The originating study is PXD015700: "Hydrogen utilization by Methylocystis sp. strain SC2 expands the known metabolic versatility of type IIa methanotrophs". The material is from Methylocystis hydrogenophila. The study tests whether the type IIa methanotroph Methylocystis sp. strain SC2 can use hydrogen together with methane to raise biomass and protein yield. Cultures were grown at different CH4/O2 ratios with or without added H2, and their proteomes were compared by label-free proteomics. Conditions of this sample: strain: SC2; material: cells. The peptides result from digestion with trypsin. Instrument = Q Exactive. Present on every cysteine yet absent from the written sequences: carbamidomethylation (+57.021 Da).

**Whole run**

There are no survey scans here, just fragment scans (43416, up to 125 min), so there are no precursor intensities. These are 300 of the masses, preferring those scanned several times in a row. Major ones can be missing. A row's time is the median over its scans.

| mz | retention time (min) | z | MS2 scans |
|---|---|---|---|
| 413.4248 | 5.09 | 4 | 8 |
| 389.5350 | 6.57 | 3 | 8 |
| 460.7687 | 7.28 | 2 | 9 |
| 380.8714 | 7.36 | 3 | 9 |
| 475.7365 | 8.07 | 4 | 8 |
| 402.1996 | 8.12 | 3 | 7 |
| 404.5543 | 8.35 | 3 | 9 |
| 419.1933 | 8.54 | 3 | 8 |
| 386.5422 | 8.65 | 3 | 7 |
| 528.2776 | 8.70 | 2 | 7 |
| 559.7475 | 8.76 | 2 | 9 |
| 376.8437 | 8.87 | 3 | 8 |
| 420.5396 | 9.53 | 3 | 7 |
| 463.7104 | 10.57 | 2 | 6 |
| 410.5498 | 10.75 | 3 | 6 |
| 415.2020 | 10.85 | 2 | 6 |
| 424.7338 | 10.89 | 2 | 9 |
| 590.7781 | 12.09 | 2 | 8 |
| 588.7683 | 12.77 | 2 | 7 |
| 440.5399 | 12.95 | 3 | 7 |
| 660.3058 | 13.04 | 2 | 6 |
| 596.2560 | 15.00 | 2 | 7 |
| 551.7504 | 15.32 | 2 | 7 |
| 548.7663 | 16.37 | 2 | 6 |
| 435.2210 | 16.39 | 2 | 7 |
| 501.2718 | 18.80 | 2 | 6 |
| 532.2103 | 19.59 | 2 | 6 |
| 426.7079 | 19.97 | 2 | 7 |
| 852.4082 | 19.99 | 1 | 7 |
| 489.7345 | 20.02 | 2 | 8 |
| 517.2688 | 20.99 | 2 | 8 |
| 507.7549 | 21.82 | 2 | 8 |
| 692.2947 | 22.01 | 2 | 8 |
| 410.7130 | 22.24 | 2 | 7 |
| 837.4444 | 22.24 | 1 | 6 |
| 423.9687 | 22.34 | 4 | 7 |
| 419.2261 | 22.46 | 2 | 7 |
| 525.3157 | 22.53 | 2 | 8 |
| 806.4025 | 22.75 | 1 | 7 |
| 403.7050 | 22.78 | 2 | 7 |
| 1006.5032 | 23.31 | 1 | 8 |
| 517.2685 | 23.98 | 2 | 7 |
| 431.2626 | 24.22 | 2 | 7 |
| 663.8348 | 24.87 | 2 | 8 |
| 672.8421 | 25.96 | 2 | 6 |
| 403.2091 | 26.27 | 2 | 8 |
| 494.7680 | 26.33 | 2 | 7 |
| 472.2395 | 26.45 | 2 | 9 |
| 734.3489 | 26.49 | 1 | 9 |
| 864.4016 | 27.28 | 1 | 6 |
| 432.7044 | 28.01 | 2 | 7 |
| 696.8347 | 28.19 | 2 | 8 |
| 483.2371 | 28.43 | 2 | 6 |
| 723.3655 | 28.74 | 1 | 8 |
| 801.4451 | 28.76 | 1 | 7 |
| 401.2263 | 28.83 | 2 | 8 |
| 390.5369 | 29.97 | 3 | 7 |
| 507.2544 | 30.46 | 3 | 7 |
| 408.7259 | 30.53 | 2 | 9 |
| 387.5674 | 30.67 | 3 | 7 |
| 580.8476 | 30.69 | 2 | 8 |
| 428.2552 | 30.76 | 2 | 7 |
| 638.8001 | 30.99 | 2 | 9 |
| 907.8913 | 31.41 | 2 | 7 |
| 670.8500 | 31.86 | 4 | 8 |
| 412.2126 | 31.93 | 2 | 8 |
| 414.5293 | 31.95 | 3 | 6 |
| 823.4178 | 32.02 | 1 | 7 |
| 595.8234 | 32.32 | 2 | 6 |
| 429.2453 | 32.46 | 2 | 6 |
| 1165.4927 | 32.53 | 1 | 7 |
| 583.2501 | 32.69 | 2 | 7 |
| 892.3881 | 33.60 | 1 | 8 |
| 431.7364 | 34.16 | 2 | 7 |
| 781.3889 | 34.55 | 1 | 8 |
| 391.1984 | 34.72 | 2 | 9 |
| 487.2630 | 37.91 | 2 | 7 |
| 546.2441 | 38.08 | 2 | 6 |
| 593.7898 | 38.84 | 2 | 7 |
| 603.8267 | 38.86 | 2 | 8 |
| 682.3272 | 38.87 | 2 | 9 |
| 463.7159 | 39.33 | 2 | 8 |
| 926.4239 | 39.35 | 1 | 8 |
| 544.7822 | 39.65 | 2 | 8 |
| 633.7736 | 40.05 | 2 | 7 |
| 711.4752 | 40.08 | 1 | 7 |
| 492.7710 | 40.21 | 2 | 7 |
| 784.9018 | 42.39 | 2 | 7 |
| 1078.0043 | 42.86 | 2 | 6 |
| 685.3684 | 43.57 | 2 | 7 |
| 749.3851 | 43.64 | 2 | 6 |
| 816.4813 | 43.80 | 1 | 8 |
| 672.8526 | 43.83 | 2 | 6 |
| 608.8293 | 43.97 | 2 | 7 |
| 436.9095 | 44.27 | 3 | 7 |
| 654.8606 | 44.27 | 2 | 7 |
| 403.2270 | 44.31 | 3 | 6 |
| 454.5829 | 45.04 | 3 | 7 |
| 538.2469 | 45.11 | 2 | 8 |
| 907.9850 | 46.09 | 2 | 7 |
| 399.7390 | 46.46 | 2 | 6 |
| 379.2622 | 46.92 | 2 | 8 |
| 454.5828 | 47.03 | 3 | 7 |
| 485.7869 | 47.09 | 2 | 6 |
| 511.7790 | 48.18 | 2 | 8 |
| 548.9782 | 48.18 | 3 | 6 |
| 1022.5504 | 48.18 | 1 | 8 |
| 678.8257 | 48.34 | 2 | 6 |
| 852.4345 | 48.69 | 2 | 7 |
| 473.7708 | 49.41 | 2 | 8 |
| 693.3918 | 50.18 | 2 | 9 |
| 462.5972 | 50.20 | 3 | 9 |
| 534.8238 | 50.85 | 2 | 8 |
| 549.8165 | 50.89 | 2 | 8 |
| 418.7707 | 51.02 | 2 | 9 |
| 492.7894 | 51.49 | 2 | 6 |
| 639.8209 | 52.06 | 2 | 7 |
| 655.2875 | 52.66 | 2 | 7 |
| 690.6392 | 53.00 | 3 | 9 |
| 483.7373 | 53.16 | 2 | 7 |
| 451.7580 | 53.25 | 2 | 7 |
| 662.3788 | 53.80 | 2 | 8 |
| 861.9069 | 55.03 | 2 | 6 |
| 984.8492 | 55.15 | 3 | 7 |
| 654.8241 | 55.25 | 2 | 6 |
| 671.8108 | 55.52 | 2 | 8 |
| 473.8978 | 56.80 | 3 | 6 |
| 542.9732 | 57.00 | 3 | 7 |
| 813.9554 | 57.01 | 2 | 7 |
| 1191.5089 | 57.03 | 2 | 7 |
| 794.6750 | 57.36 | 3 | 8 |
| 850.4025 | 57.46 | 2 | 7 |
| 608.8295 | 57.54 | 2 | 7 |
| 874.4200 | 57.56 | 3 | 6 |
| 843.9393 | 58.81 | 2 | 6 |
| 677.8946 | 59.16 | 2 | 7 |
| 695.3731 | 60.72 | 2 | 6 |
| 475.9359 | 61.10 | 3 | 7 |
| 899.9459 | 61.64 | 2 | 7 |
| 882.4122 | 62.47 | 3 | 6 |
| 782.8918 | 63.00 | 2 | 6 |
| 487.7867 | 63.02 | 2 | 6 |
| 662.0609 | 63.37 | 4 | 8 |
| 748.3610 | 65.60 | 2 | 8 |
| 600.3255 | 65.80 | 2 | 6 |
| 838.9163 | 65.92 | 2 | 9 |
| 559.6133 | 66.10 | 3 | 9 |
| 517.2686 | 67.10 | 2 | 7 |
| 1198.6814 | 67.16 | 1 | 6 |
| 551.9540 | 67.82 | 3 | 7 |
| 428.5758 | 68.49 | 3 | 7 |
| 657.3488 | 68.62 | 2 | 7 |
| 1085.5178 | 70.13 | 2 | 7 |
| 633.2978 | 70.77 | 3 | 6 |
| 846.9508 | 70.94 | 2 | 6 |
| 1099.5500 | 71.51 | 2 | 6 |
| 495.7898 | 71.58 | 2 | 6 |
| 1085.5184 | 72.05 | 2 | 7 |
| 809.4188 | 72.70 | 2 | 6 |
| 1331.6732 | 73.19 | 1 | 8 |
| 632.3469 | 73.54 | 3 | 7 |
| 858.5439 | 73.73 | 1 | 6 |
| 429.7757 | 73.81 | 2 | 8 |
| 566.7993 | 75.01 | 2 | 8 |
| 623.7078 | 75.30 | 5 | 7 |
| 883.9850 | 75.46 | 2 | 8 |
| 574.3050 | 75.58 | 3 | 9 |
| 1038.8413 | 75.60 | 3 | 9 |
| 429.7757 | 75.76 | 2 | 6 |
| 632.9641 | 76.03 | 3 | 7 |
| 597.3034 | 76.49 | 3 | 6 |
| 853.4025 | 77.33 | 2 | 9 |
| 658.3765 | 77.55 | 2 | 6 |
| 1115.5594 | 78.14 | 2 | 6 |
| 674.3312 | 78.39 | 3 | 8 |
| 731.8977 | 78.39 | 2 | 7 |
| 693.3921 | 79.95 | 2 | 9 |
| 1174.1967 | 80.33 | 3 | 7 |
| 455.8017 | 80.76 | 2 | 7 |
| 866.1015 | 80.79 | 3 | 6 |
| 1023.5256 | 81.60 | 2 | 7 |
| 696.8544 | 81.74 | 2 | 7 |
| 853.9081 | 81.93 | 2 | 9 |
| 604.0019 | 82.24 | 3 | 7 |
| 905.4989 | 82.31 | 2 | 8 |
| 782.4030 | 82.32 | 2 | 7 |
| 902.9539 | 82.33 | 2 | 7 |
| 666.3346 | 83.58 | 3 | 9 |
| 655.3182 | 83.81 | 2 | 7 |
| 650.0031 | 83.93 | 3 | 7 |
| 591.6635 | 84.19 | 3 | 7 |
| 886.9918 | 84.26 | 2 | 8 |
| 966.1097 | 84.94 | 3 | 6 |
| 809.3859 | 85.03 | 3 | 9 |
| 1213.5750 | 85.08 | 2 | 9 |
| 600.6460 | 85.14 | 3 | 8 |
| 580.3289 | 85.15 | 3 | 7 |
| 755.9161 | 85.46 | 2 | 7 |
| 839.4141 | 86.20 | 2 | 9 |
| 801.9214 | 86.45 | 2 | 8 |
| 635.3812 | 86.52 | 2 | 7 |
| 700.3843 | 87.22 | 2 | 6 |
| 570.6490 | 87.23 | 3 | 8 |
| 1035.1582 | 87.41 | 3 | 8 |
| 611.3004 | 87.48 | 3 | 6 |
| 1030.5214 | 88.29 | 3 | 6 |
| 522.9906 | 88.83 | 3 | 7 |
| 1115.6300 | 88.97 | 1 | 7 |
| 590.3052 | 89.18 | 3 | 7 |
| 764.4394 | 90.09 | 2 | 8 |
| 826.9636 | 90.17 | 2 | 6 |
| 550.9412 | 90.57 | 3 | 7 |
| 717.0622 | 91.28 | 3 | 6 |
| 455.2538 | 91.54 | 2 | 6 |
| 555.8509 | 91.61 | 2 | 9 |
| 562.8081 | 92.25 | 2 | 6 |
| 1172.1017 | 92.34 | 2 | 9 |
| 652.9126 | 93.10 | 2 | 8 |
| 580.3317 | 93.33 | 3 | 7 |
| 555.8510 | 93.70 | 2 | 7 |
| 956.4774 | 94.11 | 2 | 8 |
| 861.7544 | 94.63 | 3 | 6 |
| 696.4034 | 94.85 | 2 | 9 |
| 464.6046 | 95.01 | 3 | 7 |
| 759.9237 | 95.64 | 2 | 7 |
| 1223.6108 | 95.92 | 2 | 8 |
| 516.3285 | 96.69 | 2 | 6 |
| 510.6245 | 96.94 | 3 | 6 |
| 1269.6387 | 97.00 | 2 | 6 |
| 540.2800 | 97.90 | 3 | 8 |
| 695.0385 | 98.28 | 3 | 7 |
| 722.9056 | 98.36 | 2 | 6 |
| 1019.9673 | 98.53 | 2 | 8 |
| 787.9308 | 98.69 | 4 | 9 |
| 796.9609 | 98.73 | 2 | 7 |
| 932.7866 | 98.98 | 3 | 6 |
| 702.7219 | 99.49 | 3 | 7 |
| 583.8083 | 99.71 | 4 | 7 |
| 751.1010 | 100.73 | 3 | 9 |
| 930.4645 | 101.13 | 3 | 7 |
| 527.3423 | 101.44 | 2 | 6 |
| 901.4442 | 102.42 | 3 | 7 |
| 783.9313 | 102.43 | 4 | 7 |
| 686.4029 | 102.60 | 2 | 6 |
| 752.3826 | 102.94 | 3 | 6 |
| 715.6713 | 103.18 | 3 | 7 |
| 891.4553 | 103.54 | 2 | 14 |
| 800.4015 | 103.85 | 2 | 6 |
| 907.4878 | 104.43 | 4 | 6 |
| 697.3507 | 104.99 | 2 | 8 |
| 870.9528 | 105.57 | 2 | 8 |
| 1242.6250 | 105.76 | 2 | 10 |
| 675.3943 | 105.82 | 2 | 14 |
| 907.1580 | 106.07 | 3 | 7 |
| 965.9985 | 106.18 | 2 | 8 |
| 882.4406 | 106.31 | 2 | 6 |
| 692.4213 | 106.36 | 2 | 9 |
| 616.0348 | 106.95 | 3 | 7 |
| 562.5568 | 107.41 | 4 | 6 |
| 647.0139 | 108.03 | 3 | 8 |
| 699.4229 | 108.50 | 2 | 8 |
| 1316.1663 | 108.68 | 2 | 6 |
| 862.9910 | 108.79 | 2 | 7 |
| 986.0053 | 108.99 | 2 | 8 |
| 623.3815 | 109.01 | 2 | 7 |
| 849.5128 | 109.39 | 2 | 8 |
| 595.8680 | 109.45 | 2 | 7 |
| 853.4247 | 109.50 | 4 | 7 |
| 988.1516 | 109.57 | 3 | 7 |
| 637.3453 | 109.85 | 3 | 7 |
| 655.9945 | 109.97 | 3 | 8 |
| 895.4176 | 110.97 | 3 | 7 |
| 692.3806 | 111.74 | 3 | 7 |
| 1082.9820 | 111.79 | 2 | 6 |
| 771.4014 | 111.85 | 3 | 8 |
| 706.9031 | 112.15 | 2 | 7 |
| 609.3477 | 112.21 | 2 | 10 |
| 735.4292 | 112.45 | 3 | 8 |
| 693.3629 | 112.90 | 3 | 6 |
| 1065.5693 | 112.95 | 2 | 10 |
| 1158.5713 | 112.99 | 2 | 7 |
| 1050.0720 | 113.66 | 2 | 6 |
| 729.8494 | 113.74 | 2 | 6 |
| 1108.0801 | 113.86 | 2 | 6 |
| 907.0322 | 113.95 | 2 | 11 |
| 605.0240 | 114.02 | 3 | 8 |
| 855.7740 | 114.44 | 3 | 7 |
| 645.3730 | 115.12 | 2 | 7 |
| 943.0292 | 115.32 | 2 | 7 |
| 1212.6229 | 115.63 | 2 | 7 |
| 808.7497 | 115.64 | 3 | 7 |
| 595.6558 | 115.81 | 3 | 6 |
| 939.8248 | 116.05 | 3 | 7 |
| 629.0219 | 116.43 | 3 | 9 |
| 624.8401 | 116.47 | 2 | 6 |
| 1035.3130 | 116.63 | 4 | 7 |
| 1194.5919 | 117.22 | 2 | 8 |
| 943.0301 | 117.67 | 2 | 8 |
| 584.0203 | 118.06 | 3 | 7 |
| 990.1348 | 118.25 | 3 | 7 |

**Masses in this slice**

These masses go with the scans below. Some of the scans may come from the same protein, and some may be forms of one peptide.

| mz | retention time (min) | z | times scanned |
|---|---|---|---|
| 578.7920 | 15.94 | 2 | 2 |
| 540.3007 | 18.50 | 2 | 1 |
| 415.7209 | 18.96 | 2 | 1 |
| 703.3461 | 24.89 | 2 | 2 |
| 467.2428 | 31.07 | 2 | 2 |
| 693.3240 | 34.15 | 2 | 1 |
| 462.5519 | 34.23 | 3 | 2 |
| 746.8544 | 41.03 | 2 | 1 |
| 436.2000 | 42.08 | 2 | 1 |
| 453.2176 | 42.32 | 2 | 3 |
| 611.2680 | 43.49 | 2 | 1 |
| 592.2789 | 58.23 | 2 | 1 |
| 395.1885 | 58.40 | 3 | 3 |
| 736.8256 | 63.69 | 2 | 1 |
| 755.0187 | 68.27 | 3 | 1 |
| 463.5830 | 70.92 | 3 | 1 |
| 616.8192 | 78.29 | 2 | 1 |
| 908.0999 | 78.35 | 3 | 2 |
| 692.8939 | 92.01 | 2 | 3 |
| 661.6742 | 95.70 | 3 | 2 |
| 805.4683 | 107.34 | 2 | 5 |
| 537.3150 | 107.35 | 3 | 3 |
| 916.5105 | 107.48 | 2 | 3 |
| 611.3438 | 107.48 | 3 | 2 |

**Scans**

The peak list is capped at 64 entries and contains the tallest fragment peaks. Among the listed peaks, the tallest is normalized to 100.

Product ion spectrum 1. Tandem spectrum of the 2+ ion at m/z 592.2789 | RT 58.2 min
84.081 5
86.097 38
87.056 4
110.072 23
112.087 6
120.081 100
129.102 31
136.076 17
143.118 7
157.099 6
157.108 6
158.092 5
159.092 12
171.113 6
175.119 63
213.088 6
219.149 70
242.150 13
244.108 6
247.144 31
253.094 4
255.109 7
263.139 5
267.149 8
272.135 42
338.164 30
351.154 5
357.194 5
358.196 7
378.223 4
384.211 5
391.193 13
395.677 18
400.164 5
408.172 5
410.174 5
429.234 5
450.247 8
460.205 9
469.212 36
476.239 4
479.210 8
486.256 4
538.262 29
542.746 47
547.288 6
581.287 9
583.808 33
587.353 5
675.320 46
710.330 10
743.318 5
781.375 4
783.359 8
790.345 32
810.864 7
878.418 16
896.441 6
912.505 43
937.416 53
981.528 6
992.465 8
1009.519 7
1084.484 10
First choice: VFFDHFTDR - 0.99
From: GSCFA domain-containing protein (F7D13_04250, A0ABX6EFW1, Methylocystis rosea)
Identified fragments:
110.072,immonium H
112.087,immonium R-NH3
120.081,immonium F
157.108,y1-H2O
158.092,y1-NH3
175.119,y1
219.149,a2
247.144,b2
253.094,internal DH
272.135,y2-H2O
338.164,y5++
391.193,y3
395.677,y6++
400.164,internal FDH
410.174,internal FFD
460.205,y7-H2O++
469.212,y7++
538.262,y4
542.746,y8++
675.320,y5
790.345,y6
937.416,y7
1084.484,y8
Apparently also in the isolation window: GVFENTHNPAEMGAFR (3+, m/z 592.94): b2 157.099, y4 450.247, y5 581.287, y6 710.330, y8 878.418, y9 992.465

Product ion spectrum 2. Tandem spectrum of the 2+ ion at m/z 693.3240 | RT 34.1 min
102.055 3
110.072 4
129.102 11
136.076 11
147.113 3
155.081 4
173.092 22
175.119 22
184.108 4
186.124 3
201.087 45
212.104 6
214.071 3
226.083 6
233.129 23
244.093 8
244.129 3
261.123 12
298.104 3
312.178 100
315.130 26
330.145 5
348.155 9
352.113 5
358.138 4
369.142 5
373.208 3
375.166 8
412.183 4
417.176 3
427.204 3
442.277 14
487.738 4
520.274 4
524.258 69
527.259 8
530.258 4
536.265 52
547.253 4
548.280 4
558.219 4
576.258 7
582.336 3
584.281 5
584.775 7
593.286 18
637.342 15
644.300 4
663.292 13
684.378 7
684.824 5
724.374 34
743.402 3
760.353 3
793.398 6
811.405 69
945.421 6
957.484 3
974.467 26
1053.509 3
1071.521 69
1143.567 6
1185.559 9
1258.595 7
First choice: AENPYSSLPDHR - 0.99
From: GSCFA domain-containing protein (F7D13_04250, A0ABX6EFW1, Methylocystis rosea)
Identified fragments:
102.055,immonium E
110.072,immonium H
136.076,immonium Y
173.092,a2
175.119,y1
184.108,internal NP-CO
201.087,b2
212.104,internal NP
226.083,internal EN-H2O
233.129,internal PY-CO
244.093,internal EN
261.123,internal PY
298.104,b3-NH3
312.178,y2
315.130,b3
330.145,internal PYS-H2O
348.155,internal PYS
375.166,internal NPY
412.183,b4
427.204,y3
487.738,y8++
524.258,y4
527.259,y9-H2O++
536.265,y9++
558.219,b5-NH3
584.281,y10-H2O++
584.775,y10-NH3++
593.286,y10++
637.342,y5
724.374,y6
793.398,y7-H2O
811.405,y7
974.467,y8
1053.509,y9-H2O
1071.521,y9
1185.559,y10

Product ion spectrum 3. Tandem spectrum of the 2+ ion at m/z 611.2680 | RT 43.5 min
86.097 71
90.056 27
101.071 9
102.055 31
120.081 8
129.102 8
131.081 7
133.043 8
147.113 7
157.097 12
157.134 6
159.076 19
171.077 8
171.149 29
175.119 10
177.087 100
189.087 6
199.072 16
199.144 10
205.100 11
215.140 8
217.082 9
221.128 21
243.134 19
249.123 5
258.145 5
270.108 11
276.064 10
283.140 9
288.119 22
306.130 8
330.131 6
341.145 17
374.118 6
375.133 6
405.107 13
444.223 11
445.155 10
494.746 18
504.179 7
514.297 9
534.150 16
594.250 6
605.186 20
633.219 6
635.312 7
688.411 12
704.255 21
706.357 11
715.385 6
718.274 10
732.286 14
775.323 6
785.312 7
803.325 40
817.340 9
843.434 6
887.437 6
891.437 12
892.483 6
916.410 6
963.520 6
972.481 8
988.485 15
First choice: VVCDEEAIESA - 0.99
From: GSCFA domain-containing protein (F7D13_04250, A0ABX6EFW1, Methylocystis rosea)
Identified fragments:
86.097,immonium L/I
90.056,y1
102.055,immonium E
133.043,immonium C(cam)
159.076,y2-H2O
171.149,a2
177.087,y2
199.144,b2
288.119,y3-H2O
306.130,y3
330.131,internal EEA
374.118,internal DEE
375.133,internal VCD
405.107,internal CDE
445.155,internal DEEA
504.179,internal VCDE
534.150,internal CDEE
732.286,b6
785.312,b7-H2O
803.325,b7
916.410,b8
Apparently also in the isolation window: TMPGQASPFER (2+, m/z 610.79): y1 175.119, y5 635.312, y6 706.357, y8 891.437, y9 988.485

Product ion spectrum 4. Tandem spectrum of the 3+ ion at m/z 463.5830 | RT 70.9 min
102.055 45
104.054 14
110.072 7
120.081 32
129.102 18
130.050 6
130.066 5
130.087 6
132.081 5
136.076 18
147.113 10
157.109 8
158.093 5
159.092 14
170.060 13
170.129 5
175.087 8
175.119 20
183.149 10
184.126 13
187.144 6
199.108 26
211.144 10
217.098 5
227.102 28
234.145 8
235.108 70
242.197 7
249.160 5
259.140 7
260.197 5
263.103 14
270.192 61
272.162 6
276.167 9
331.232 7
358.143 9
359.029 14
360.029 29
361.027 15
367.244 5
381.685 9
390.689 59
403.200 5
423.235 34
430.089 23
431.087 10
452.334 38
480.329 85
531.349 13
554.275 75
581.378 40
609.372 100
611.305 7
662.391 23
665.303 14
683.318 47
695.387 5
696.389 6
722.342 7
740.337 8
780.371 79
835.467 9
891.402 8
First choice: RLPLEPEMFTR - 0.99
From: Aldose 1-epimerase family protein (F7D13_00435, A0ABX6ECC2, Methylocystis rosea)
Identified fragments:
102.055,immonium E
104.054,immonium M
120.081,immonium F
157.109,y1-H2O
158.093,y1-NH3
175.119,y1
183.149,internal LP-CO
184.126,b3++
199.108,internal EP-CO
211.144,internal LP
227.102,internal EP
242.197,a2
259.140,y2-NH3
270.192,b2
276.167,y2
358.143,internal PEM
367.244,b3
381.685,y6-H2O++
390.689,y6++
423.235,y3
452.334,a4
480.329,b4
554.275,y4
581.378,a5
609.372,b5
665.303,y5-H2O
683.318,y5
780.371,y6
835.467,b7
891.402,y7-H2O

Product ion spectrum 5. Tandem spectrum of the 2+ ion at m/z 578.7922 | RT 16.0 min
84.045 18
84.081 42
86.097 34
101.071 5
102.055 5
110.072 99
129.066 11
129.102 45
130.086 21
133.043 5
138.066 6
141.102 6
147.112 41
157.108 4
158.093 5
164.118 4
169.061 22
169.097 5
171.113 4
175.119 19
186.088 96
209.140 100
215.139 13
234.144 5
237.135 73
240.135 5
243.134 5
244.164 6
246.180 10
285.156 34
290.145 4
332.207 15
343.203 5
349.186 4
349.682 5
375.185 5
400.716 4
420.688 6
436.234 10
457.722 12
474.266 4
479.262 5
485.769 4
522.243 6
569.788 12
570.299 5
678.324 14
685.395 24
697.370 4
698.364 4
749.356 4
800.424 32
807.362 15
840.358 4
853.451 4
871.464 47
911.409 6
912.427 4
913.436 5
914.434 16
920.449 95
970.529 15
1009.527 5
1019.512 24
First choice: HVIESNCAVK - 0.99
From: GSCFA domain-containing protein (F7D13_04250, A0ABX6EFW1, Methylocystis rosea)
Identified fragments:
84.045,immonium E-H2O
84.081,immonium K-NH3
86.097,immonium L/I
102.055,immonium E
110.072,immonium H
129.102,y1-H2O
130.086,y1-NH3
133.043,immonium C(cam)
147.112,y1
171.113,internal AV
209.140,a2
215.139,internal IE-CO
237.135,b2
243.134,internal IE
246.180,y2
332.207,b3-H2O
420.688,b7++
479.262,b4
569.788,precursor-H2O++
678.324,y6
807.362,y7
840.358,b7
911.409,b8
920.449,y8
1019.512,y9

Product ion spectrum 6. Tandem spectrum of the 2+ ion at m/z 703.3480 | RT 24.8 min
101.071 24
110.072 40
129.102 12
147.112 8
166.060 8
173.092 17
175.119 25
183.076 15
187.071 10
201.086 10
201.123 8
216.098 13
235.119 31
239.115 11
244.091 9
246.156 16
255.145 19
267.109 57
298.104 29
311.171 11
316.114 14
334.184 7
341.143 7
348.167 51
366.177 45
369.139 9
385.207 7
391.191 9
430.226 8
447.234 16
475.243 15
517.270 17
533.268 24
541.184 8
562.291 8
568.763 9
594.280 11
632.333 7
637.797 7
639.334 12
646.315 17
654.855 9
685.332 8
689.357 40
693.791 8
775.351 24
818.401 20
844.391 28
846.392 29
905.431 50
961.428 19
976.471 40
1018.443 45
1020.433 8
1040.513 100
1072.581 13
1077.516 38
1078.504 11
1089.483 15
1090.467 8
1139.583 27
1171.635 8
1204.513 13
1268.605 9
First choice: LSQTASEGVAASER - 0.99
From: Uncharacterized protein (F7D13_14335, A0ABX6EK08, Methylocystis rosea)
Identified fragments:
101.071,immonium Q
175.119,y1
201.123,b2
311.171,b3-H2O
391.191,y3
430.226,b4
533.268,y5
594.280,y12-H2O++
632.333,y6
637.797,y13-H2O++
689.357,y7
818.401,y8
905.431,y9
976.471,y10
1077.516,y11
Apparently also in the isolation window: EADAGDAEEAAEAR (2+, m/z 702.80): b2 201.086, y2 246.156, b3 316.114, y5 517.270, y6 646.315, y8 846.392, y10 1018.443, y11 1089.483, y12 1204.513

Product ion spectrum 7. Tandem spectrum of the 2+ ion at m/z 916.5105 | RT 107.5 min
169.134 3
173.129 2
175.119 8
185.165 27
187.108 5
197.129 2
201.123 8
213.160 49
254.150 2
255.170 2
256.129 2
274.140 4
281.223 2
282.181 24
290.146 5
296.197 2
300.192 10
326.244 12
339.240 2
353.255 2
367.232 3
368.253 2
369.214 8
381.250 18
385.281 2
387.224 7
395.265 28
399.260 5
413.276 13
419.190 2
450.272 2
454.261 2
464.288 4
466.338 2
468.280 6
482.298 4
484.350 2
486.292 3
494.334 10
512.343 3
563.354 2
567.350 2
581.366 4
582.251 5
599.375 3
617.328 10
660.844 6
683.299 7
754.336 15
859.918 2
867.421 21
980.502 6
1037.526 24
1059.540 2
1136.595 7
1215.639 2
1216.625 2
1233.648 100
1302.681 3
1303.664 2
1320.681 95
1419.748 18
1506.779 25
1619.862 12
First choice: IVLSVSPVGIIATYEDR - 0.99
From: GSCFA domain-containing protein (F7D13_04250, A0ABX6EFW1, Methylocystis rosea)
Identified fragments:
169.134,internal PV-CO
173.129,internal LS-CO
175.119,y1
185.165,a2
187.108,internal SV
197.129,internal PV
201.123,internal LS
213.160,b2
254.150,internal PVG
256.129,internal SVS-H2O
274.140,internal SVS
282.181,internal VLS-H2O
290.146,y2
300.192,internal VLS
326.244,b3
367.232,internal PVGI
385.281,a4
387.224,internal LSVS
395.265,b4-H2O
399.260,internal VLSV
413.276,b4
419.190,y3
484.350,a5
494.334,b5-H2O
512.343,b5
581.366,b6-H2O
582.251,y4
599.375,b6
617.328,y11++
660.844,y12++
683.299,y5
754.336,y6
867.421,y7
980.502,y8
1037.526,y9
1136.595,y10
1215.639,y11-H2O
1216.625,y11-NH3
1233.648,y11
1302.681,y12-H2O
1303.664,y12-NH3
1320.681,y12
1419.748,y13
1506.779,y14
1619.862,y15

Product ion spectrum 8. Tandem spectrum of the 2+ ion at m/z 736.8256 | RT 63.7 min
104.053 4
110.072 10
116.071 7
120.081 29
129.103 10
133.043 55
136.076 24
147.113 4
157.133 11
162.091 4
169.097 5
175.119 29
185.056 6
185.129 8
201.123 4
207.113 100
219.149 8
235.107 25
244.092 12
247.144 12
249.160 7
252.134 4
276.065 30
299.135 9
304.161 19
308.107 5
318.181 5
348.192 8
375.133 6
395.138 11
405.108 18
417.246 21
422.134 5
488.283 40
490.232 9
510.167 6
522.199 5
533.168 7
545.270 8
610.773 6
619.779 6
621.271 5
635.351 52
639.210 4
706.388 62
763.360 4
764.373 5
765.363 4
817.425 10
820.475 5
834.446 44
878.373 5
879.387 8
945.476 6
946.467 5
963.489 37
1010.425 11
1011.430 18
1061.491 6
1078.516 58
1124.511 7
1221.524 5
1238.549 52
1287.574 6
First choice: SFCDEQAFALER - 0.99
From: Blue-light-activated histidine kinase (F7D13_04585, A0ABX6EEZ4, Methylocystis rosea)
Identified fragments:
120.081,immonium F
133.043,immonium C(cam)
157.133,internal AL-CO
175.119,y1
185.129,internal AL
207.113,a2
235.107,b2
276.065,internal CD
304.161,y2
308.107,internal FC
395.138,b3
405.108,internal CDE
417.246,y3
488.283,y4
510.167,b4
533.168,internal CDEQ
610.773,y10-H2O++
619.779,y10++
635.351,y5
639.210,b5
706.388,y6
817.425,y7-NH3
834.446,y7
945.476,y8-H2O
946.467,y8-NH3
963.489,y8
1061.491,y9-NH3
1078.516,y9
1221.524,y10-NH3
1238.549,y10

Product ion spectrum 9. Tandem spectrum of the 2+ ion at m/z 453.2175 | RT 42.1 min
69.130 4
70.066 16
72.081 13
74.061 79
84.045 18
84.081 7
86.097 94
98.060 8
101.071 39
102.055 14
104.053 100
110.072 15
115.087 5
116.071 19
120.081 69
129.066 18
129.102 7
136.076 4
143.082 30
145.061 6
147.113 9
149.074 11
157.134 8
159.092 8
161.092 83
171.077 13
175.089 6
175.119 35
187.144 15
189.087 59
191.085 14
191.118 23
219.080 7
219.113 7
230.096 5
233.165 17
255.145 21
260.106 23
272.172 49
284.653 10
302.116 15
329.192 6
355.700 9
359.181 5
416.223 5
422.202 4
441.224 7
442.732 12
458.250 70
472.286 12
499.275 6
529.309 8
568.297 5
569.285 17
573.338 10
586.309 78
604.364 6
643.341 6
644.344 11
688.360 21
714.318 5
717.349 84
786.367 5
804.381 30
First choice: not identified

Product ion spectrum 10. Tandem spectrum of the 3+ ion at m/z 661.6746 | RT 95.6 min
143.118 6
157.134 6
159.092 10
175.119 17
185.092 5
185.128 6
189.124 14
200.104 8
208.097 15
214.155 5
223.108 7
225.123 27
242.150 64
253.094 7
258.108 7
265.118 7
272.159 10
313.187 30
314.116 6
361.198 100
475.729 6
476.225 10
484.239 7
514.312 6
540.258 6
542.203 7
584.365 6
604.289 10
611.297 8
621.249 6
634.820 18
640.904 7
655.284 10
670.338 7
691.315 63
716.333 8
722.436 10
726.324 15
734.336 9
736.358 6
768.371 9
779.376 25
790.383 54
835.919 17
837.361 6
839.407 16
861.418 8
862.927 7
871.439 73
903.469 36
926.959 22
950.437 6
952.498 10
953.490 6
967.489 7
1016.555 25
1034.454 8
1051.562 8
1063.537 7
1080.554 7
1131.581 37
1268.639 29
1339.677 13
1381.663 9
First choice: LQALSMAHDLLVSQDWR - 0.99
From: Blue-light-activated histidine kinase (F7D13_04585, A0ABX6EEZ4, Methylocystis rosea)
Identified fragments:
157.134,internal AL-CO
159.092,immonium W
175.119,y1
185.128,internal AL
200.104,internal QA
214.155,a2
225.123,b2-NH3
242.150,b2
253.094,internal HD
272.159,internal ALS
313.187,b3
361.198,y2
476.225,y3
484.239,b9++
604.289,y4
634.820,y10++
670.338,y11++
691.315,y5
779.376,y13++
790.383,y6
835.919,y14++
862.927,y15-NH3++
871.439,y15++
903.469,y7
926.959,y16-NH3++
950.437,b9-NH3
1016.555,y8
1080.554,b10
1131.581,y9
1268.639,y10
1339.677,y11

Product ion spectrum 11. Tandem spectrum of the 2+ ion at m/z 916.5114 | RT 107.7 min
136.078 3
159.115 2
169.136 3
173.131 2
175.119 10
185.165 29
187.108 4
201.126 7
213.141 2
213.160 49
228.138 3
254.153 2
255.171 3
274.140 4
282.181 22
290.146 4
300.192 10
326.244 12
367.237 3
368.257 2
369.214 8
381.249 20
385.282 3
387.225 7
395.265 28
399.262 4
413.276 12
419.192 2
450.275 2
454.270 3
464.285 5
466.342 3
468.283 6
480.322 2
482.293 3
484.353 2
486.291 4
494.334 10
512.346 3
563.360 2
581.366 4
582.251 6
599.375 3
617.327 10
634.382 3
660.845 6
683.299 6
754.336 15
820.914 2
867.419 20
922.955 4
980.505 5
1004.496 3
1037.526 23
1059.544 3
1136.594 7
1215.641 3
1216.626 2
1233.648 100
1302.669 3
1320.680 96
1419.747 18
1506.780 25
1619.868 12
The same precursor as scan 7 and at about the same time. Recurring here: that scan's y10, y11, y11++, y12, y12++, y13, y14 and y15.
First choice: IVLSVSPVGIIATYEDR - 0.99
From: GSCFA domain-containing protein (F7D13_04250, A0ABX6EFW1, Methylocystis rosea)
Identified fragments:
136.078,immonium Y
175.119,y1
185.165,a2
187.108,internal SV
213.160,b2
274.140,internal SVS
282.181,internal VLS-H2O
290.146,y2
300.192,internal VLS
326.244,b3
385.282,a4
387.225,internal LSVS
395.265,b4-H2O
399.262,internal VLSV
413.276,b4
419.192,y3
494.334,b5-H2O
512.346,b5
581.366,b6-H2O
582.251,y4
599.375,b6
617.327,y11++
660.845,y12++
683.299,y5
754.336,y6
867.419,y7
980.505,y8
1037.526,y9
1136.594,y10
1215.641,y11-H2O
1216.626,y11-NH3
1233.648,y11
1302.669,y12-H2O
1320.680,y12
1419.747,y13
1506.780,y14
1619.868,y15

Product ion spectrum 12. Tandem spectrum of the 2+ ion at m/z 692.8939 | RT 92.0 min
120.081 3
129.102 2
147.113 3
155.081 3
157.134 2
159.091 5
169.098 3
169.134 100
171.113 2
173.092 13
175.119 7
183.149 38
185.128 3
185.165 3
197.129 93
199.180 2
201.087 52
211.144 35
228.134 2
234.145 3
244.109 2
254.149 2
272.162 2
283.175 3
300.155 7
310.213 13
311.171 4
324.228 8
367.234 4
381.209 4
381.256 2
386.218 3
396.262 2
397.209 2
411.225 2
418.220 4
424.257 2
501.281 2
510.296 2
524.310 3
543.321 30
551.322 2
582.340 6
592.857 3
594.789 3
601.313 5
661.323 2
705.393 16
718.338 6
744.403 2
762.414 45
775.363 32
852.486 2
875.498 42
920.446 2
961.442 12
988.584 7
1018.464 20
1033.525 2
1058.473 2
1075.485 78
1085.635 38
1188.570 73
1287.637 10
First choice: AEVPIIGPGGLFSK - 0.99
From: Aldose 1-epimerase family protein (F7D13_00435, A0ABX6ECC2, Methylocystis rosea)
Identified fragments:
120.081,immonium F
129.102,y1-H2O
147.113,y1
173.092,a2
201.087,b2
228.134,internal GGL
234.145,y2
272.162,a3
300.155,b3
310.213,internal VPI
324.228,internal PII
381.209,y3
397.209,b4
510.296,b5
543.321,y11++
551.322,y5
592.857,y12++
705.393,y7
744.403,y8-H2O
762.414,y8
875.498,y9
988.584,y10
1085.635,y11

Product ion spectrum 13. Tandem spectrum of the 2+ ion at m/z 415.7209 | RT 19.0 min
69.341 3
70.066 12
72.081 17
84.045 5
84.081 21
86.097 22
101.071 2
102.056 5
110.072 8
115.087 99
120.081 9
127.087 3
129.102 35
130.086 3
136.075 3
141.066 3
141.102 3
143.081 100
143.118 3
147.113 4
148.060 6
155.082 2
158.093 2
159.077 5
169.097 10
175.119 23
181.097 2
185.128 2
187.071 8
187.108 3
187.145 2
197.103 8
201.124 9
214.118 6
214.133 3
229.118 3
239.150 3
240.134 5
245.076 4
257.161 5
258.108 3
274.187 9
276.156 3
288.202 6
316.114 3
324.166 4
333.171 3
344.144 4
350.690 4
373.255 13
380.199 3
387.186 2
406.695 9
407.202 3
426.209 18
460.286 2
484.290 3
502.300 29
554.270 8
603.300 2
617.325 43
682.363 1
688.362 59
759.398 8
First choice: AAADEVVR - 0.99
From: GSCFA domain-containing protein (F7D13_04250, A0ABX6EFW1, Methylocystis rosea)
Identified fragments:
72.081,immonium V
84.045,immonium E-H2O
102.056,immonium E
115.087,a2
143.081,b2
158.093,y1-NH3
159.077,internal AD-CO
175.119,y1
187.071,internal AD
201.124,internal EV-CO
214.118,b3
229.118,internal EV
245.076,internal DE
257.161,y2-NH3
258.108,internal AAD
274.187,y2
316.114,internal ADE
344.144,internal DEV
373.255,y3
380.199,y7++
484.290,y4-H2O
502.300,y4
617.325,y5
688.362,y6
759.398,y7

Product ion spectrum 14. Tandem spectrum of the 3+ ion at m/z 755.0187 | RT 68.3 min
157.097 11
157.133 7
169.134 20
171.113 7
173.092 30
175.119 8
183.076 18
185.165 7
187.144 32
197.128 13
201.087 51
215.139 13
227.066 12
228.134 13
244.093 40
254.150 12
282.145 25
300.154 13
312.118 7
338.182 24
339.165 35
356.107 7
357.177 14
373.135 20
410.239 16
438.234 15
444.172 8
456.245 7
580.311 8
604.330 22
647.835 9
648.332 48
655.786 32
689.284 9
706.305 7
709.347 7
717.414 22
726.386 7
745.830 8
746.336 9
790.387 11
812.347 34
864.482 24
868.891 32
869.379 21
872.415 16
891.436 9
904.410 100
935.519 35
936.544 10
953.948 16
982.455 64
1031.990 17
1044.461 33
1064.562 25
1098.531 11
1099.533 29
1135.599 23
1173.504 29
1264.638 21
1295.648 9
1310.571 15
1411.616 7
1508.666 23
First choice: EAVGVALDPTHEGDYEIEYR - 0.99
From: Blue-light-activated histidine kinase (F7D13_04585, A0ABX6EEZ4, Methylocystis rosea)
Identified fragments:
157.097,internal VG
171.113,internal AV
173.092,a2
175.119,y1
183.076,b2-H2O
201.087,b2
228.134,internal AVG
282.145,b3-H2O
300.154,b3
338.182,y2
339.165,b4-H2O
357.177,b4
438.234,b5-H2O
456.245,b5
580.311,y4
655.786,y10++
706.305,y11++
709.347,y5
745.830,y12-H2O++
746.336,y12-H2O++ isotope
812.347,y13++
868.891,y14++
872.415,y6
904.410,y15++
953.948,y16++
982.455,y17++
1031.990,y18++
1044.461,y8
1173.504,y9
1310.571,y10
1411.616,y11
1508.666,y12

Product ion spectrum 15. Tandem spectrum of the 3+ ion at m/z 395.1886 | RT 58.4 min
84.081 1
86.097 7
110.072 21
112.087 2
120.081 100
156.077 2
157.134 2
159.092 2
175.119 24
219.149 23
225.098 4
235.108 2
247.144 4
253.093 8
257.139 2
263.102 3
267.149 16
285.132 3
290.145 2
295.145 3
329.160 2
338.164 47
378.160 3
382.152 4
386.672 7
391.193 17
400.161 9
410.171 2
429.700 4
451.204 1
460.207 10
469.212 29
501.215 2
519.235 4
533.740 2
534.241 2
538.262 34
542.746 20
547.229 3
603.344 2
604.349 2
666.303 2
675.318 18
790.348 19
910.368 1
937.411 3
The same neutral mass as scan 1, in a different charge state and at about the same time. Recurring here: scan 1's y3, y4, y5, y5++, y6, y7, y7++ and y8++.
First choice: VFFDHFTDR - 0.99
From: GSCFA domain-containing protein (F7D13_04250, A0ABX6EFW1, Methylocystis rosea)
Identified fragments:
110.072,immonium H
112.087,immonium R-NH3
120.081,immonium F
175.119,y1
219.149,a2
225.098,internal DH-CO
235.108,internal FD-CO
247.144,b2
253.093,internal DH
257.139,internal HF-CO
263.102,internal FD
267.149,internal FF-CO
285.132,internal HF
290.145,y2
295.145,internal FF
329.160,y5-H2O++
338.164,y5++
386.672,y6-H2O++
391.193,y3
400.161,internal FDH
410.171,internal FFD
460.207,y7-H2O++
469.212,y7++
533.740,y8-H2O++
534.241,y8-H2O++ isotope
538.262,y4
542.746,y8++
547.229,internal FFDH
675.318,y5
790.348,y6
937.411,y7

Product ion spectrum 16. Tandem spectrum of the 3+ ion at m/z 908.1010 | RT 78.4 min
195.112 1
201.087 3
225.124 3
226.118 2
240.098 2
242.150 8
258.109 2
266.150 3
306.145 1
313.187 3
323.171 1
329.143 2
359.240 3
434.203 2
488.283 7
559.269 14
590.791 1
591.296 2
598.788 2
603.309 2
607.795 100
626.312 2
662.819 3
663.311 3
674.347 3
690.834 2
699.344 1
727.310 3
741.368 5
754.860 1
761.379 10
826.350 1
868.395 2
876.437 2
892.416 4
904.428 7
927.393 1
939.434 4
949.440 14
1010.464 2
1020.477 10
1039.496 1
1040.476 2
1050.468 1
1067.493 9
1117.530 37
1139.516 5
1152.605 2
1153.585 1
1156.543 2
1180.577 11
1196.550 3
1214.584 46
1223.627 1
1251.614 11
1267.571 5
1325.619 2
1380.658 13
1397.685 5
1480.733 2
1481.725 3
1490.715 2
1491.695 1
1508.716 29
First choice: LQASGFHYYLAEQPPAGMSADEALR - 0.99
From: GSCFA domain-containing protein (F7D13_04250, A0ABX6EFW1, Methylocystis rosea)
Identified fragments:
195.112,internal PP
201.087,internal AE
225.124,b2-NH3
226.118,internal QP
240.098,internal EQ-H2O
242.150,b2
258.109,internal EQ
266.150,internal PPA
313.187,b3
323.171,internal QPP
329.143,internal AEQ
359.240,y3
488.283,y4
559.269,y11++
590.791,b10++
591.296,b10++ isotope
598.788,y12-H2O++
603.309,y5
607.795,y12++
626.312,b11++
662.819,y13-H2O++
663.311,y13-NH3++
674.347,y6
690.834,b12++
741.368,b7
754.860,b13++
761.379,y7
876.437,a8
892.416,y8
904.428,b8
949.440,y9
1020.477,y10
1039.496,a9
1050.468,b9-NH3
1067.493,b9
1117.530,y11
1180.577,b10
1214.584,y12
1223.627,a11
1251.614,b11
1325.619,y13-NH3
1380.658,b12
1490.715,b13-H2O
1491.695,b13-NH3
1508.716,b13

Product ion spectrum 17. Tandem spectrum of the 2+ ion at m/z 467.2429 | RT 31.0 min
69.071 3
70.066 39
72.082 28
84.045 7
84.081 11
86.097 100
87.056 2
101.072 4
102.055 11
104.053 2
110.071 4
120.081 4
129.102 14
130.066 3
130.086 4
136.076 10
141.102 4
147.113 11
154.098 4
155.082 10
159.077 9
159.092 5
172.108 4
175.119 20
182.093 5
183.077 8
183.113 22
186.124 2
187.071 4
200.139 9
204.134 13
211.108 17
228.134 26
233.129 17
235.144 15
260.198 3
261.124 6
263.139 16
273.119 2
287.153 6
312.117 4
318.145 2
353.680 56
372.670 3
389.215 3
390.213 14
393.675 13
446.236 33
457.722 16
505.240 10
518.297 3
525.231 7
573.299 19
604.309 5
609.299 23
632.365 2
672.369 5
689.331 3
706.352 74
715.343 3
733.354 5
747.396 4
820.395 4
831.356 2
First choice: INPYGVDR - 0.99
From: GSCFA domain-containing protein (F7D13_04250, A0ABX6EFW1, Methylocystis rosea)
Identified fragments:
70.066,immonium P
72.082,immonium V
86.097,immonium L/I
87.056,immonium N
136.076,immonium Y
175.119,y1
200.139,a2
211.108,b2-NH3
228.134,b2
233.129,internal PY-CO
261.124,internal PY
273.119,y2-NH3
318.145,internal PYG
353.680,y6++
389.215,y3
446.236,y4
609.299,y5
689.331,y6-NH3
706.352,y6
820.395,y7
Apparently also in the isolation window: QAEVDWGK (2+, m/z 466.73): y1 147.113, y2 204.134, y3 390.213, y4 505.240, y5 604.309, y6 733.354

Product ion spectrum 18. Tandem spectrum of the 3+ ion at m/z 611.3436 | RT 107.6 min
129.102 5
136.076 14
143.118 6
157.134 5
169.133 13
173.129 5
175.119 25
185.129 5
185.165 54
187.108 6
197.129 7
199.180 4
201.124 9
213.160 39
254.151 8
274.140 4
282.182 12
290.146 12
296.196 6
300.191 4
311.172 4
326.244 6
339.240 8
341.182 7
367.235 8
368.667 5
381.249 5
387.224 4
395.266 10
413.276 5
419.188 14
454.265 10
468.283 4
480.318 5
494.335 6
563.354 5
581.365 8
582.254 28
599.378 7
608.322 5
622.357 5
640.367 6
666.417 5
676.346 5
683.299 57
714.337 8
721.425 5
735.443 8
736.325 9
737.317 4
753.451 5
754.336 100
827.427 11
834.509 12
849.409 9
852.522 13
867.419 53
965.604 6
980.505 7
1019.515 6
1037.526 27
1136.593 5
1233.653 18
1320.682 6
The same neutral mass as scan 11, at another charge and at about the same time. Shared peaks include scan 11's y5, y6, y7, y8, y9, y10, y11 and y12.
First choice: IVLSVSPVGIIATYEDR - 0.99
From: GSCFA domain-containing protein (F7D13_04250, A0ABX6EFW1, Methylocystis rosea)
Identified fragments:
136.076,immonium Y
157.134,internal IA-CO
169.133,internal PV-CO
173.129,internal LS-CO
175.119,y1
185.129,internal IA
185.165,a2
187.108,internal SV
197.129,internal PV
201.124,internal LS
213.160,b2
254.151,internal PVG
274.140,internal SVS
282.182,internal VLS-H2O
290.146,y2
300.191,internal VLS
326.244,b3
341.182,internal SPVG
367.235,internal PVGI
368.667,y6-H2O++
387.224,internal LSVS
395.266,b4-H2O
413.276,b4
419.188,y3
480.318,internal PVGII
494.335,b5-H2O
581.365,b6-H2O
582.254,y4
599.378,b6
608.322,y11-H2O++
683.299,y5
736.325,y6-H2O
737.317,y6-NH3
754.336,y6
834.509,b9-H2O
849.409,y7-H2O
852.522,b9
867.419,y7
965.604,b10
980.505,y8
1019.515,y9-H2O
1037.526,y9
1136.593,y10
1233.653,y11
1320.682,y12

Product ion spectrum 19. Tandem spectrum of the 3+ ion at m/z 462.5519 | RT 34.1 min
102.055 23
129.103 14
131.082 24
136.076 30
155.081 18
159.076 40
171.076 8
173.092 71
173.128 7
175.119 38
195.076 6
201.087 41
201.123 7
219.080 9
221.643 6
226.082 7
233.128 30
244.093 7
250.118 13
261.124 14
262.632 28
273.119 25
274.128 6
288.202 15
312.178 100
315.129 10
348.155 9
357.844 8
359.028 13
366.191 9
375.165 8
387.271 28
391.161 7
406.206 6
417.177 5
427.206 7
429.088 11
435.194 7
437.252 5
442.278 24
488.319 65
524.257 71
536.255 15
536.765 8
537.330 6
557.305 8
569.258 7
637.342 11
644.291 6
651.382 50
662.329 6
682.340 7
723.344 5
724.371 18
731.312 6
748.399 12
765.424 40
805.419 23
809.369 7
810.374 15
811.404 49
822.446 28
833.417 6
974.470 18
The same neutral mass as scan 2, at another charge and at about the same time. The peaks in common include that scan's y1, y2, y3, y4, y5, y6, y7 and y8.
First choice: AENPYSSLPDHR - 0.99
From: GSCFA domain-containing protein (F7D13_04250, A0ABX6EFW1, Methylocystis rosea)
Identified fragments:
102.055,immonium E
136.076,immonium Y
173.092,a2
173.128,internal SL-CO
175.119,y1
201.087,b2
201.123,internal SL
226.082,internal EN-H2O
233.128,internal PY-CO
244.093,internal EN
261.124,internal PY
262.632,y4++
312.178,y2
315.129,b3
348.155,internal PYS
357.844,y9+++
375.165,internal NPY
406.206,y7++
427.206,y3
524.257,y4
637.342,y5
724.371,y6
811.404,y7
974.470,y8
Apparently also in the isolation window: TGNYTVLR (2+, m/z 462.25): b2 159.076, b3 273.119, y2 288.202, y3 387.271, y4 488.319, y5 651.382, y6 765.424, y7 822.446

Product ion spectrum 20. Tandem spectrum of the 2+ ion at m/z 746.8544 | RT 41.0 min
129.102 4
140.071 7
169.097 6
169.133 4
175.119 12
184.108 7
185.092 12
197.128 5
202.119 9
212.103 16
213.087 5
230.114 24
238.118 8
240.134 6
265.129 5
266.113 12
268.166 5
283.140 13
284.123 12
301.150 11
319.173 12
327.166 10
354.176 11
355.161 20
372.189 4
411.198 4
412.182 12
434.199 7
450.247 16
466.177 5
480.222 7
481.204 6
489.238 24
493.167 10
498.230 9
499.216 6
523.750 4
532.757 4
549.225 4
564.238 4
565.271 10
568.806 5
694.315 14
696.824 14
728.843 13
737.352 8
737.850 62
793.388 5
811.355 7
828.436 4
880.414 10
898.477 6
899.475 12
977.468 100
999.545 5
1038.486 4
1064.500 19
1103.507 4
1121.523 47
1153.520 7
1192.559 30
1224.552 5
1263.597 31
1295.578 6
First choice: QTAAGSPSVEDFQR - 0.99
From: Blue-light-activated histidine kinase (F7D13_04585, A0ABX6EEZ4, Methylocystis rosea)
Identified fragments:
175.119,y1
185.092,internal SP
202.119,a2
212.103,b2-H2O
213.087,b2-NH3
230.114,b2
283.140,b3-H2O
284.123,b3-NH3
301.150,b3
354.176,b4-H2O
355.161,b4-NH3
372.189,b4
411.198,b5-H2O
412.182,b5-NH3
450.247,y3
489.238,y8++
498.230,b6-H2O
499.216,b6-NH3
523.750,y9-H2O++
532.757,y9++
565.271,y4
694.315,y5
737.850,precursor-H2O++
793.388,y6
880.414,y7
977.468,y8
1064.500,y9
1103.507,y10-H2O
1121.523,y10
1192.559,y11
1263.597,y12

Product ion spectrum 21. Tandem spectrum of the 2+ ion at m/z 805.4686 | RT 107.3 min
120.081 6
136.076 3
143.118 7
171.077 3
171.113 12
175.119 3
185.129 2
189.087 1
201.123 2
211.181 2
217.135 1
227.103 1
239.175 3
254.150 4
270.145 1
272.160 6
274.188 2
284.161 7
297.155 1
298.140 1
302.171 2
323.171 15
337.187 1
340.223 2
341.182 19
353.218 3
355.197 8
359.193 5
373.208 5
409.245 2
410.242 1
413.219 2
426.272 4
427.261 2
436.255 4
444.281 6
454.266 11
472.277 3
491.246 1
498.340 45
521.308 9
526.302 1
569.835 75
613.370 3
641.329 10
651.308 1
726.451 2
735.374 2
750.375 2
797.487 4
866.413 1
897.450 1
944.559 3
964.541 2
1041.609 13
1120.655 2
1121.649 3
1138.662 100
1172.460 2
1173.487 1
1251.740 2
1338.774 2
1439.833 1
First choice: AVTSLPPFALDPIIR - 0.99
From: GSCFA domain-containing protein (F7D13_04250, A0ABX6EFW1, Methylocystis rosea)
Identified fragments:
120.081,immonium F
143.118,a2
171.077,internal TS-H2O
171.113,b2
175.119,y1
185.129,internal AL
189.087,internal TS
201.123,internal VT
254.150,b3-H2O
272.160,b3
284.161,internal TSL-H2O
302.171,internal TSL
341.182,b4-H2O
359.193,b4
413.219,internal PPFA
444.281,a5
454.266,b5-H2O
472.277,b5
498.340,y4
521.308,y9++
526.302,internal PPFAL
569.835,y10++
613.370,y5
641.329,internal PPFALD
726.451,y6
797.487,y7
944.559,y8
1041.609,y9
1120.655,y10-H2O
1121.649,y10-H2O isotope
1138.662,y10
1251.740,y11
1338.774,y12
1439.833,y13

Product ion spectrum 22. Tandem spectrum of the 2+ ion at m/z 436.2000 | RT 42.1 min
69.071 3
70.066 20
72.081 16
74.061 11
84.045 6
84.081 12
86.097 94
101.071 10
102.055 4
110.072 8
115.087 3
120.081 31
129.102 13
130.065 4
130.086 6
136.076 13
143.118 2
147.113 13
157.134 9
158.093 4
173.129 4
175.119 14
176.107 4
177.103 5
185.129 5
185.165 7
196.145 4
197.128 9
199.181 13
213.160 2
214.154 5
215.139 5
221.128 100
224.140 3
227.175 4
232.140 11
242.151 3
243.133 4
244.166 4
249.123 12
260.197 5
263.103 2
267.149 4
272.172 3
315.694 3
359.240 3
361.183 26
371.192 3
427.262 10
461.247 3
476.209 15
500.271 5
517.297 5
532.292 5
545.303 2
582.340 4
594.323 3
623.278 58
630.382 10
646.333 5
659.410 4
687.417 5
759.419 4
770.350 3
First choice: TFFDEGR - 0.99
From: Blue-light-activated histidine kinase (F7D13_04585, A0ABX6EEZ4, Methylocystis rosea)
Identified fragments:
74.061,a1
84.045,immonium E-H2O
102.055,immonium E
120.081,immonium F
158.093,y1-NH3
175.119,y1
221.128,a2
232.140,y2
249.123,b2
263.103,internal FD
361.183,y3
476.209,y4
623.278,y5
770.350,y6

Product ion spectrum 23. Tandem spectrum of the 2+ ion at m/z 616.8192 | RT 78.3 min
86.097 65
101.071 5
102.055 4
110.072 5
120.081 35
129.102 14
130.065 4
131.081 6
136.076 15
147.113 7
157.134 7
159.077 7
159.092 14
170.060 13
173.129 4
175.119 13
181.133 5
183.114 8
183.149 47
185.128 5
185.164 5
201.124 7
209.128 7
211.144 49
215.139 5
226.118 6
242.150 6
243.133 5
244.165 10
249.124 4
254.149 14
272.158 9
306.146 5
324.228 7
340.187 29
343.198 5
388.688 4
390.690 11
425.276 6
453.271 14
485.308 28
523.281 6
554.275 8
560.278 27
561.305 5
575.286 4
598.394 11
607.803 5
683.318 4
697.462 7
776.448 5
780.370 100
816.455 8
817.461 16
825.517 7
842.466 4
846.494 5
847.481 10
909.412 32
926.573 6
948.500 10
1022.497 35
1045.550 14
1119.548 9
Relative to scan 4, the neutral mass is about 156.10 Da lighter. Recurring here: that scan's y1, y4, y5, y6 and y6++. Shifted by that mass: that scan's b3 to 211.144 (b2 here), b4 to 324.228 (b3 here), b5 to 453.271 (b4 here).
First choice: LPLEPEMFTR - 0.99
From: Aldose 1-epimerase family protein (F7D13_00435, A0ABX6ECC2, Methylocystis rosea)
Identified fragments:
86.097,immonium L/I
102.055,immonium E
120.081,immonium F
175.119,y1
183.149,a2
211.144,b2
215.139,internal LE-CO
243.133,internal LE
249.124,internal FT
324.228,b3
340.187,internal PLE
390.690,y6++
425.276,a4
453.271,b4
554.275,y4
560.278,y9++
683.318,y5
780.370,y6
909.412,y7
1022.497,y8
1119.548,y9

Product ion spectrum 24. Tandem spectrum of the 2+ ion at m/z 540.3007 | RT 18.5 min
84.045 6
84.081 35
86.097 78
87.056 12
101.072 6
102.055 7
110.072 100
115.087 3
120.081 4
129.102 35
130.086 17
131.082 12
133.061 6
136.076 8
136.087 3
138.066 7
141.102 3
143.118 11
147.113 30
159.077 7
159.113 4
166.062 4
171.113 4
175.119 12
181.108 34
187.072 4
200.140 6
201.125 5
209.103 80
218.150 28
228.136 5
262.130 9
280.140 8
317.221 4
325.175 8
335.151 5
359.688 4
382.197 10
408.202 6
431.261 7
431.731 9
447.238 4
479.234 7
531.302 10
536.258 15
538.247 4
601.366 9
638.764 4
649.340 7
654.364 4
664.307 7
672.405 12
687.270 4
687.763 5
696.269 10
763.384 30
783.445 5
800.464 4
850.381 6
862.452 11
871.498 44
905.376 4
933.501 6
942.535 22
First choice: HAAQAGLNVAK - 0.99
From: Uncharacterized protein (F7D13_14335, A0ABX6EK08, Methylocystis rosea)
Identified fragments:
84.045,immonium Q-NH3
84.081,immonium K-NH3
86.097,immonium L/I
87.056,immonium N
101.072,immonium Q
110.072,immonium H
129.102,y1-H2O
130.086,y1-NH3
143.118,internal GL-CO
147.113,y1
171.113,internal GL
181.108,a2
200.140,y2-H2O
201.125,y2-NH3
209.103,b2
218.150,y2
228.136,internal LN
262.130,b3-H2O
280.140,b3
317.221,y3
325.175,b7++
382.197,b8++
408.202,b4
431.261,y4
431.731,b9++
479.234,b5
531.302,precursor-H2O++
536.258,b6
601.366,y6
649.340,b7
672.405,y7
763.384,b8
783.445,y8-NH3
800.464,y8
862.452,b9
871.498,y9
933.501,b10
942.535,y10

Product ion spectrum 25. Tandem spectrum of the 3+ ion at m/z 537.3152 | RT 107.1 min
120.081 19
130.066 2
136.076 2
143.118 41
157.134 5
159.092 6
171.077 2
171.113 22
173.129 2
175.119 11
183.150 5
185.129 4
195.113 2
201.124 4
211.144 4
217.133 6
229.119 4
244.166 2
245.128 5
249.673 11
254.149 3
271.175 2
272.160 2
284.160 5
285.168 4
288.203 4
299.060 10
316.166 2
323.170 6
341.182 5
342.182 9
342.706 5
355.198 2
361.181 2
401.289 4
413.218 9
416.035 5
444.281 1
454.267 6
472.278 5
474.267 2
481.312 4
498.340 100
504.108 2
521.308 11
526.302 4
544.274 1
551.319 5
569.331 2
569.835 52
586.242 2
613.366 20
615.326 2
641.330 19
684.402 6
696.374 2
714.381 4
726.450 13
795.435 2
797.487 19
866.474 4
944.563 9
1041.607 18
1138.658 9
Same neutral mass as scan 21, in a different charge state and at about the same time. Shared peaks include that scan's y5, y6, y7, y8, y9, y9++, y10 and y10++.
First choice: AVTSLPPFALDPIIR - 0.99
From: GSCFA domain-containing protein (F7D13_04250, A0ABX6EFW1, Methylocystis rosea)
Identified fragments:
120.081,immonium F
143.118,a2
157.134,internal AL-CO
171.113,b2
173.129,internal VT-CO
175.119,y1
183.150,internal LP-CO
185.129,internal AL
195.113,internal PP
201.124,internal VT
211.144,internal LP
217.133,internal PF-CO
229.119,internal LD
244.166,a3
245.128,internal PF
249.673,y4++
254.149,b3-H2O
271.175,y2-NH3
272.160,b3
288.203,y2
316.166,internal PFA
341.182,b4-H2O
342.182,internal PPF
401.289,y3
413.218,internal PPFA
444.281,a5
454.267,b5-H2O
472.278,b5
481.312,y4-NH3
498.340,y4
521.308,y9++
526.302,internal PPFAL
544.274,internal PFALD
551.319,b6-H2O
569.331,b6
569.835,y10++
613.366,y5
641.330,internal PPFALD
726.450,y6
795.435,b8-H2O
797.487,y7
866.474,b9-H2O
944.563,y8
1041.607,y9
1138.658,y10

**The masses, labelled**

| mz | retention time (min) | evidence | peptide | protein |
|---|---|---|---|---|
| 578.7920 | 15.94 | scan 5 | HVIESNCAVK | GSCFA domain-containing protein (A0ABX6EFW1) |
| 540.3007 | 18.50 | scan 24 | HAAQAGLNVAK | Uncharacterized protein (A0ABX6EK08) |
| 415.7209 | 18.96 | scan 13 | AAADEVVR | GSCFA domain-containing protein (A0ABX6EFW1) |
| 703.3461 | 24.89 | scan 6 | LSQTASEGVAASER | Uncharacterized protein (A0ABX6EK08) |
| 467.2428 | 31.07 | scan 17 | INPYGVDR | GSCFA domain-containing protein (A0ABX6EFW1) |
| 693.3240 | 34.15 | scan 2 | AENPYSSLPDHR | GSCFA domain-containing protein (A0ABX6EFW1) |
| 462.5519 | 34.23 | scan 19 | AENPYSSLPDHR | GSCFA domain-containing protein (A0ABX6EFW1) |
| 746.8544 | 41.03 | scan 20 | QTAAGSPSVEDFQR | Blue-light-activated histidine kinase (A0ABX6EEZ4) |
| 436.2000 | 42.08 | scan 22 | TFFDEGR | Blue-light-activated histidine kinase (A0ABX6EEZ4) |
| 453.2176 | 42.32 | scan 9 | unknown | - |
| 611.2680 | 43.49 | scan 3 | VVCDEEAIESA | GSCFA domain-containing protein (A0ABX6EFW1) |
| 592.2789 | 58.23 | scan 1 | VFFDHFTDR | GSCFA domain-containing protein (A0ABX6EFW1) |
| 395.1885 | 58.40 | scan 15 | VFFDHFTDR | GSCFA domain-containing protein (A0ABX6EFW1) |
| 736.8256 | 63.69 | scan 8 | SFCDEQAFALER | Blue-light-activated histidine kinase (A0ABX6EEZ4) |
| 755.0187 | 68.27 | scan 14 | EAVGVALDPTHEGDYEIEYR | Blue-light-activated histidine kinase (A0ABX6EEZ4) |
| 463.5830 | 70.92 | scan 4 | RLPLEPEMFTR | Aldose 1-epimerase family protein (A0ABX6ECC2) |
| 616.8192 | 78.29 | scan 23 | LPLEPEMFTR | Aldose 1-epimerase family protein (A0ABX6ECC2) |
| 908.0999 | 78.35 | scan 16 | LQASGFHYYLAEQPPAGMSADEALR | GSCFA domain-containing protein (A0ABX6EFW1) |
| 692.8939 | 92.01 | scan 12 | AEVPIIGPGGLFSK | Aldose 1-epimerase family protein (A0ABX6ECC2) |
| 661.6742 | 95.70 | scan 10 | LQALSMAHDLLVSQDWR | Blue-light-activated histidine kinase (A0ABX6EEZ4) |
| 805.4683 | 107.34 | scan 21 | AVTSLPPFALDPIIR | GSCFA domain-containing protein (A0ABX6EFW1) |
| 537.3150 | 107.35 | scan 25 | AVTSLPPFALDPIIR | GSCFA domain-containing protein (A0ABX6EFW1) |
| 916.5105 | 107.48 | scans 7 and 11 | IVLSVSPVGIIATYEDR | GSCFA domain-containing protein (A0ABX6EFW1) |
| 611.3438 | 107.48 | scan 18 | IVLSVSPVGIIATYEDR | GSCFA domain-containing protein (A0ABX6EFW1) |

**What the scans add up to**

- Scans 1, 2, 3, 5, 7, 11, 13, 15, 16, 17, 18, 19, 21 and 25: 9 peptides of GSCFA domain-containing protein (F7D13_04250, A0ABX6EFW1, Methylocystis rosea). These scans cover residues 2-13, 18-32, 58-82, 232-258, 263-270, 301-308, 312-320 and 344-354 of its 354 residues.
- Scans 4, 12 and 23: 3 peptides of Aldose 1-epimerase family protein (F7D13_00435, A0ABX6ECC2, Methylocystis rosea). These scans cover residues 168-181 and 192-202 of its 294 residues.
- Scans 6 and 24: 2 peptides of Uncharacterized protein (F7D13_14335, A0ABX6EK08, Methylocystis rosea). These scans cover residues 160-170 and 191-204 of its 311 residues.
- Scans 8, 10, 14, 20 and 22: 5 peptides of Blue-light-activated histidine kinase (F7D13_04585, A0ABX6EEZ4, Methylocystis rosea). These scans cover residues 19-30, 89-108, 126-132, 177-190 and 196-212 of its 355 residues.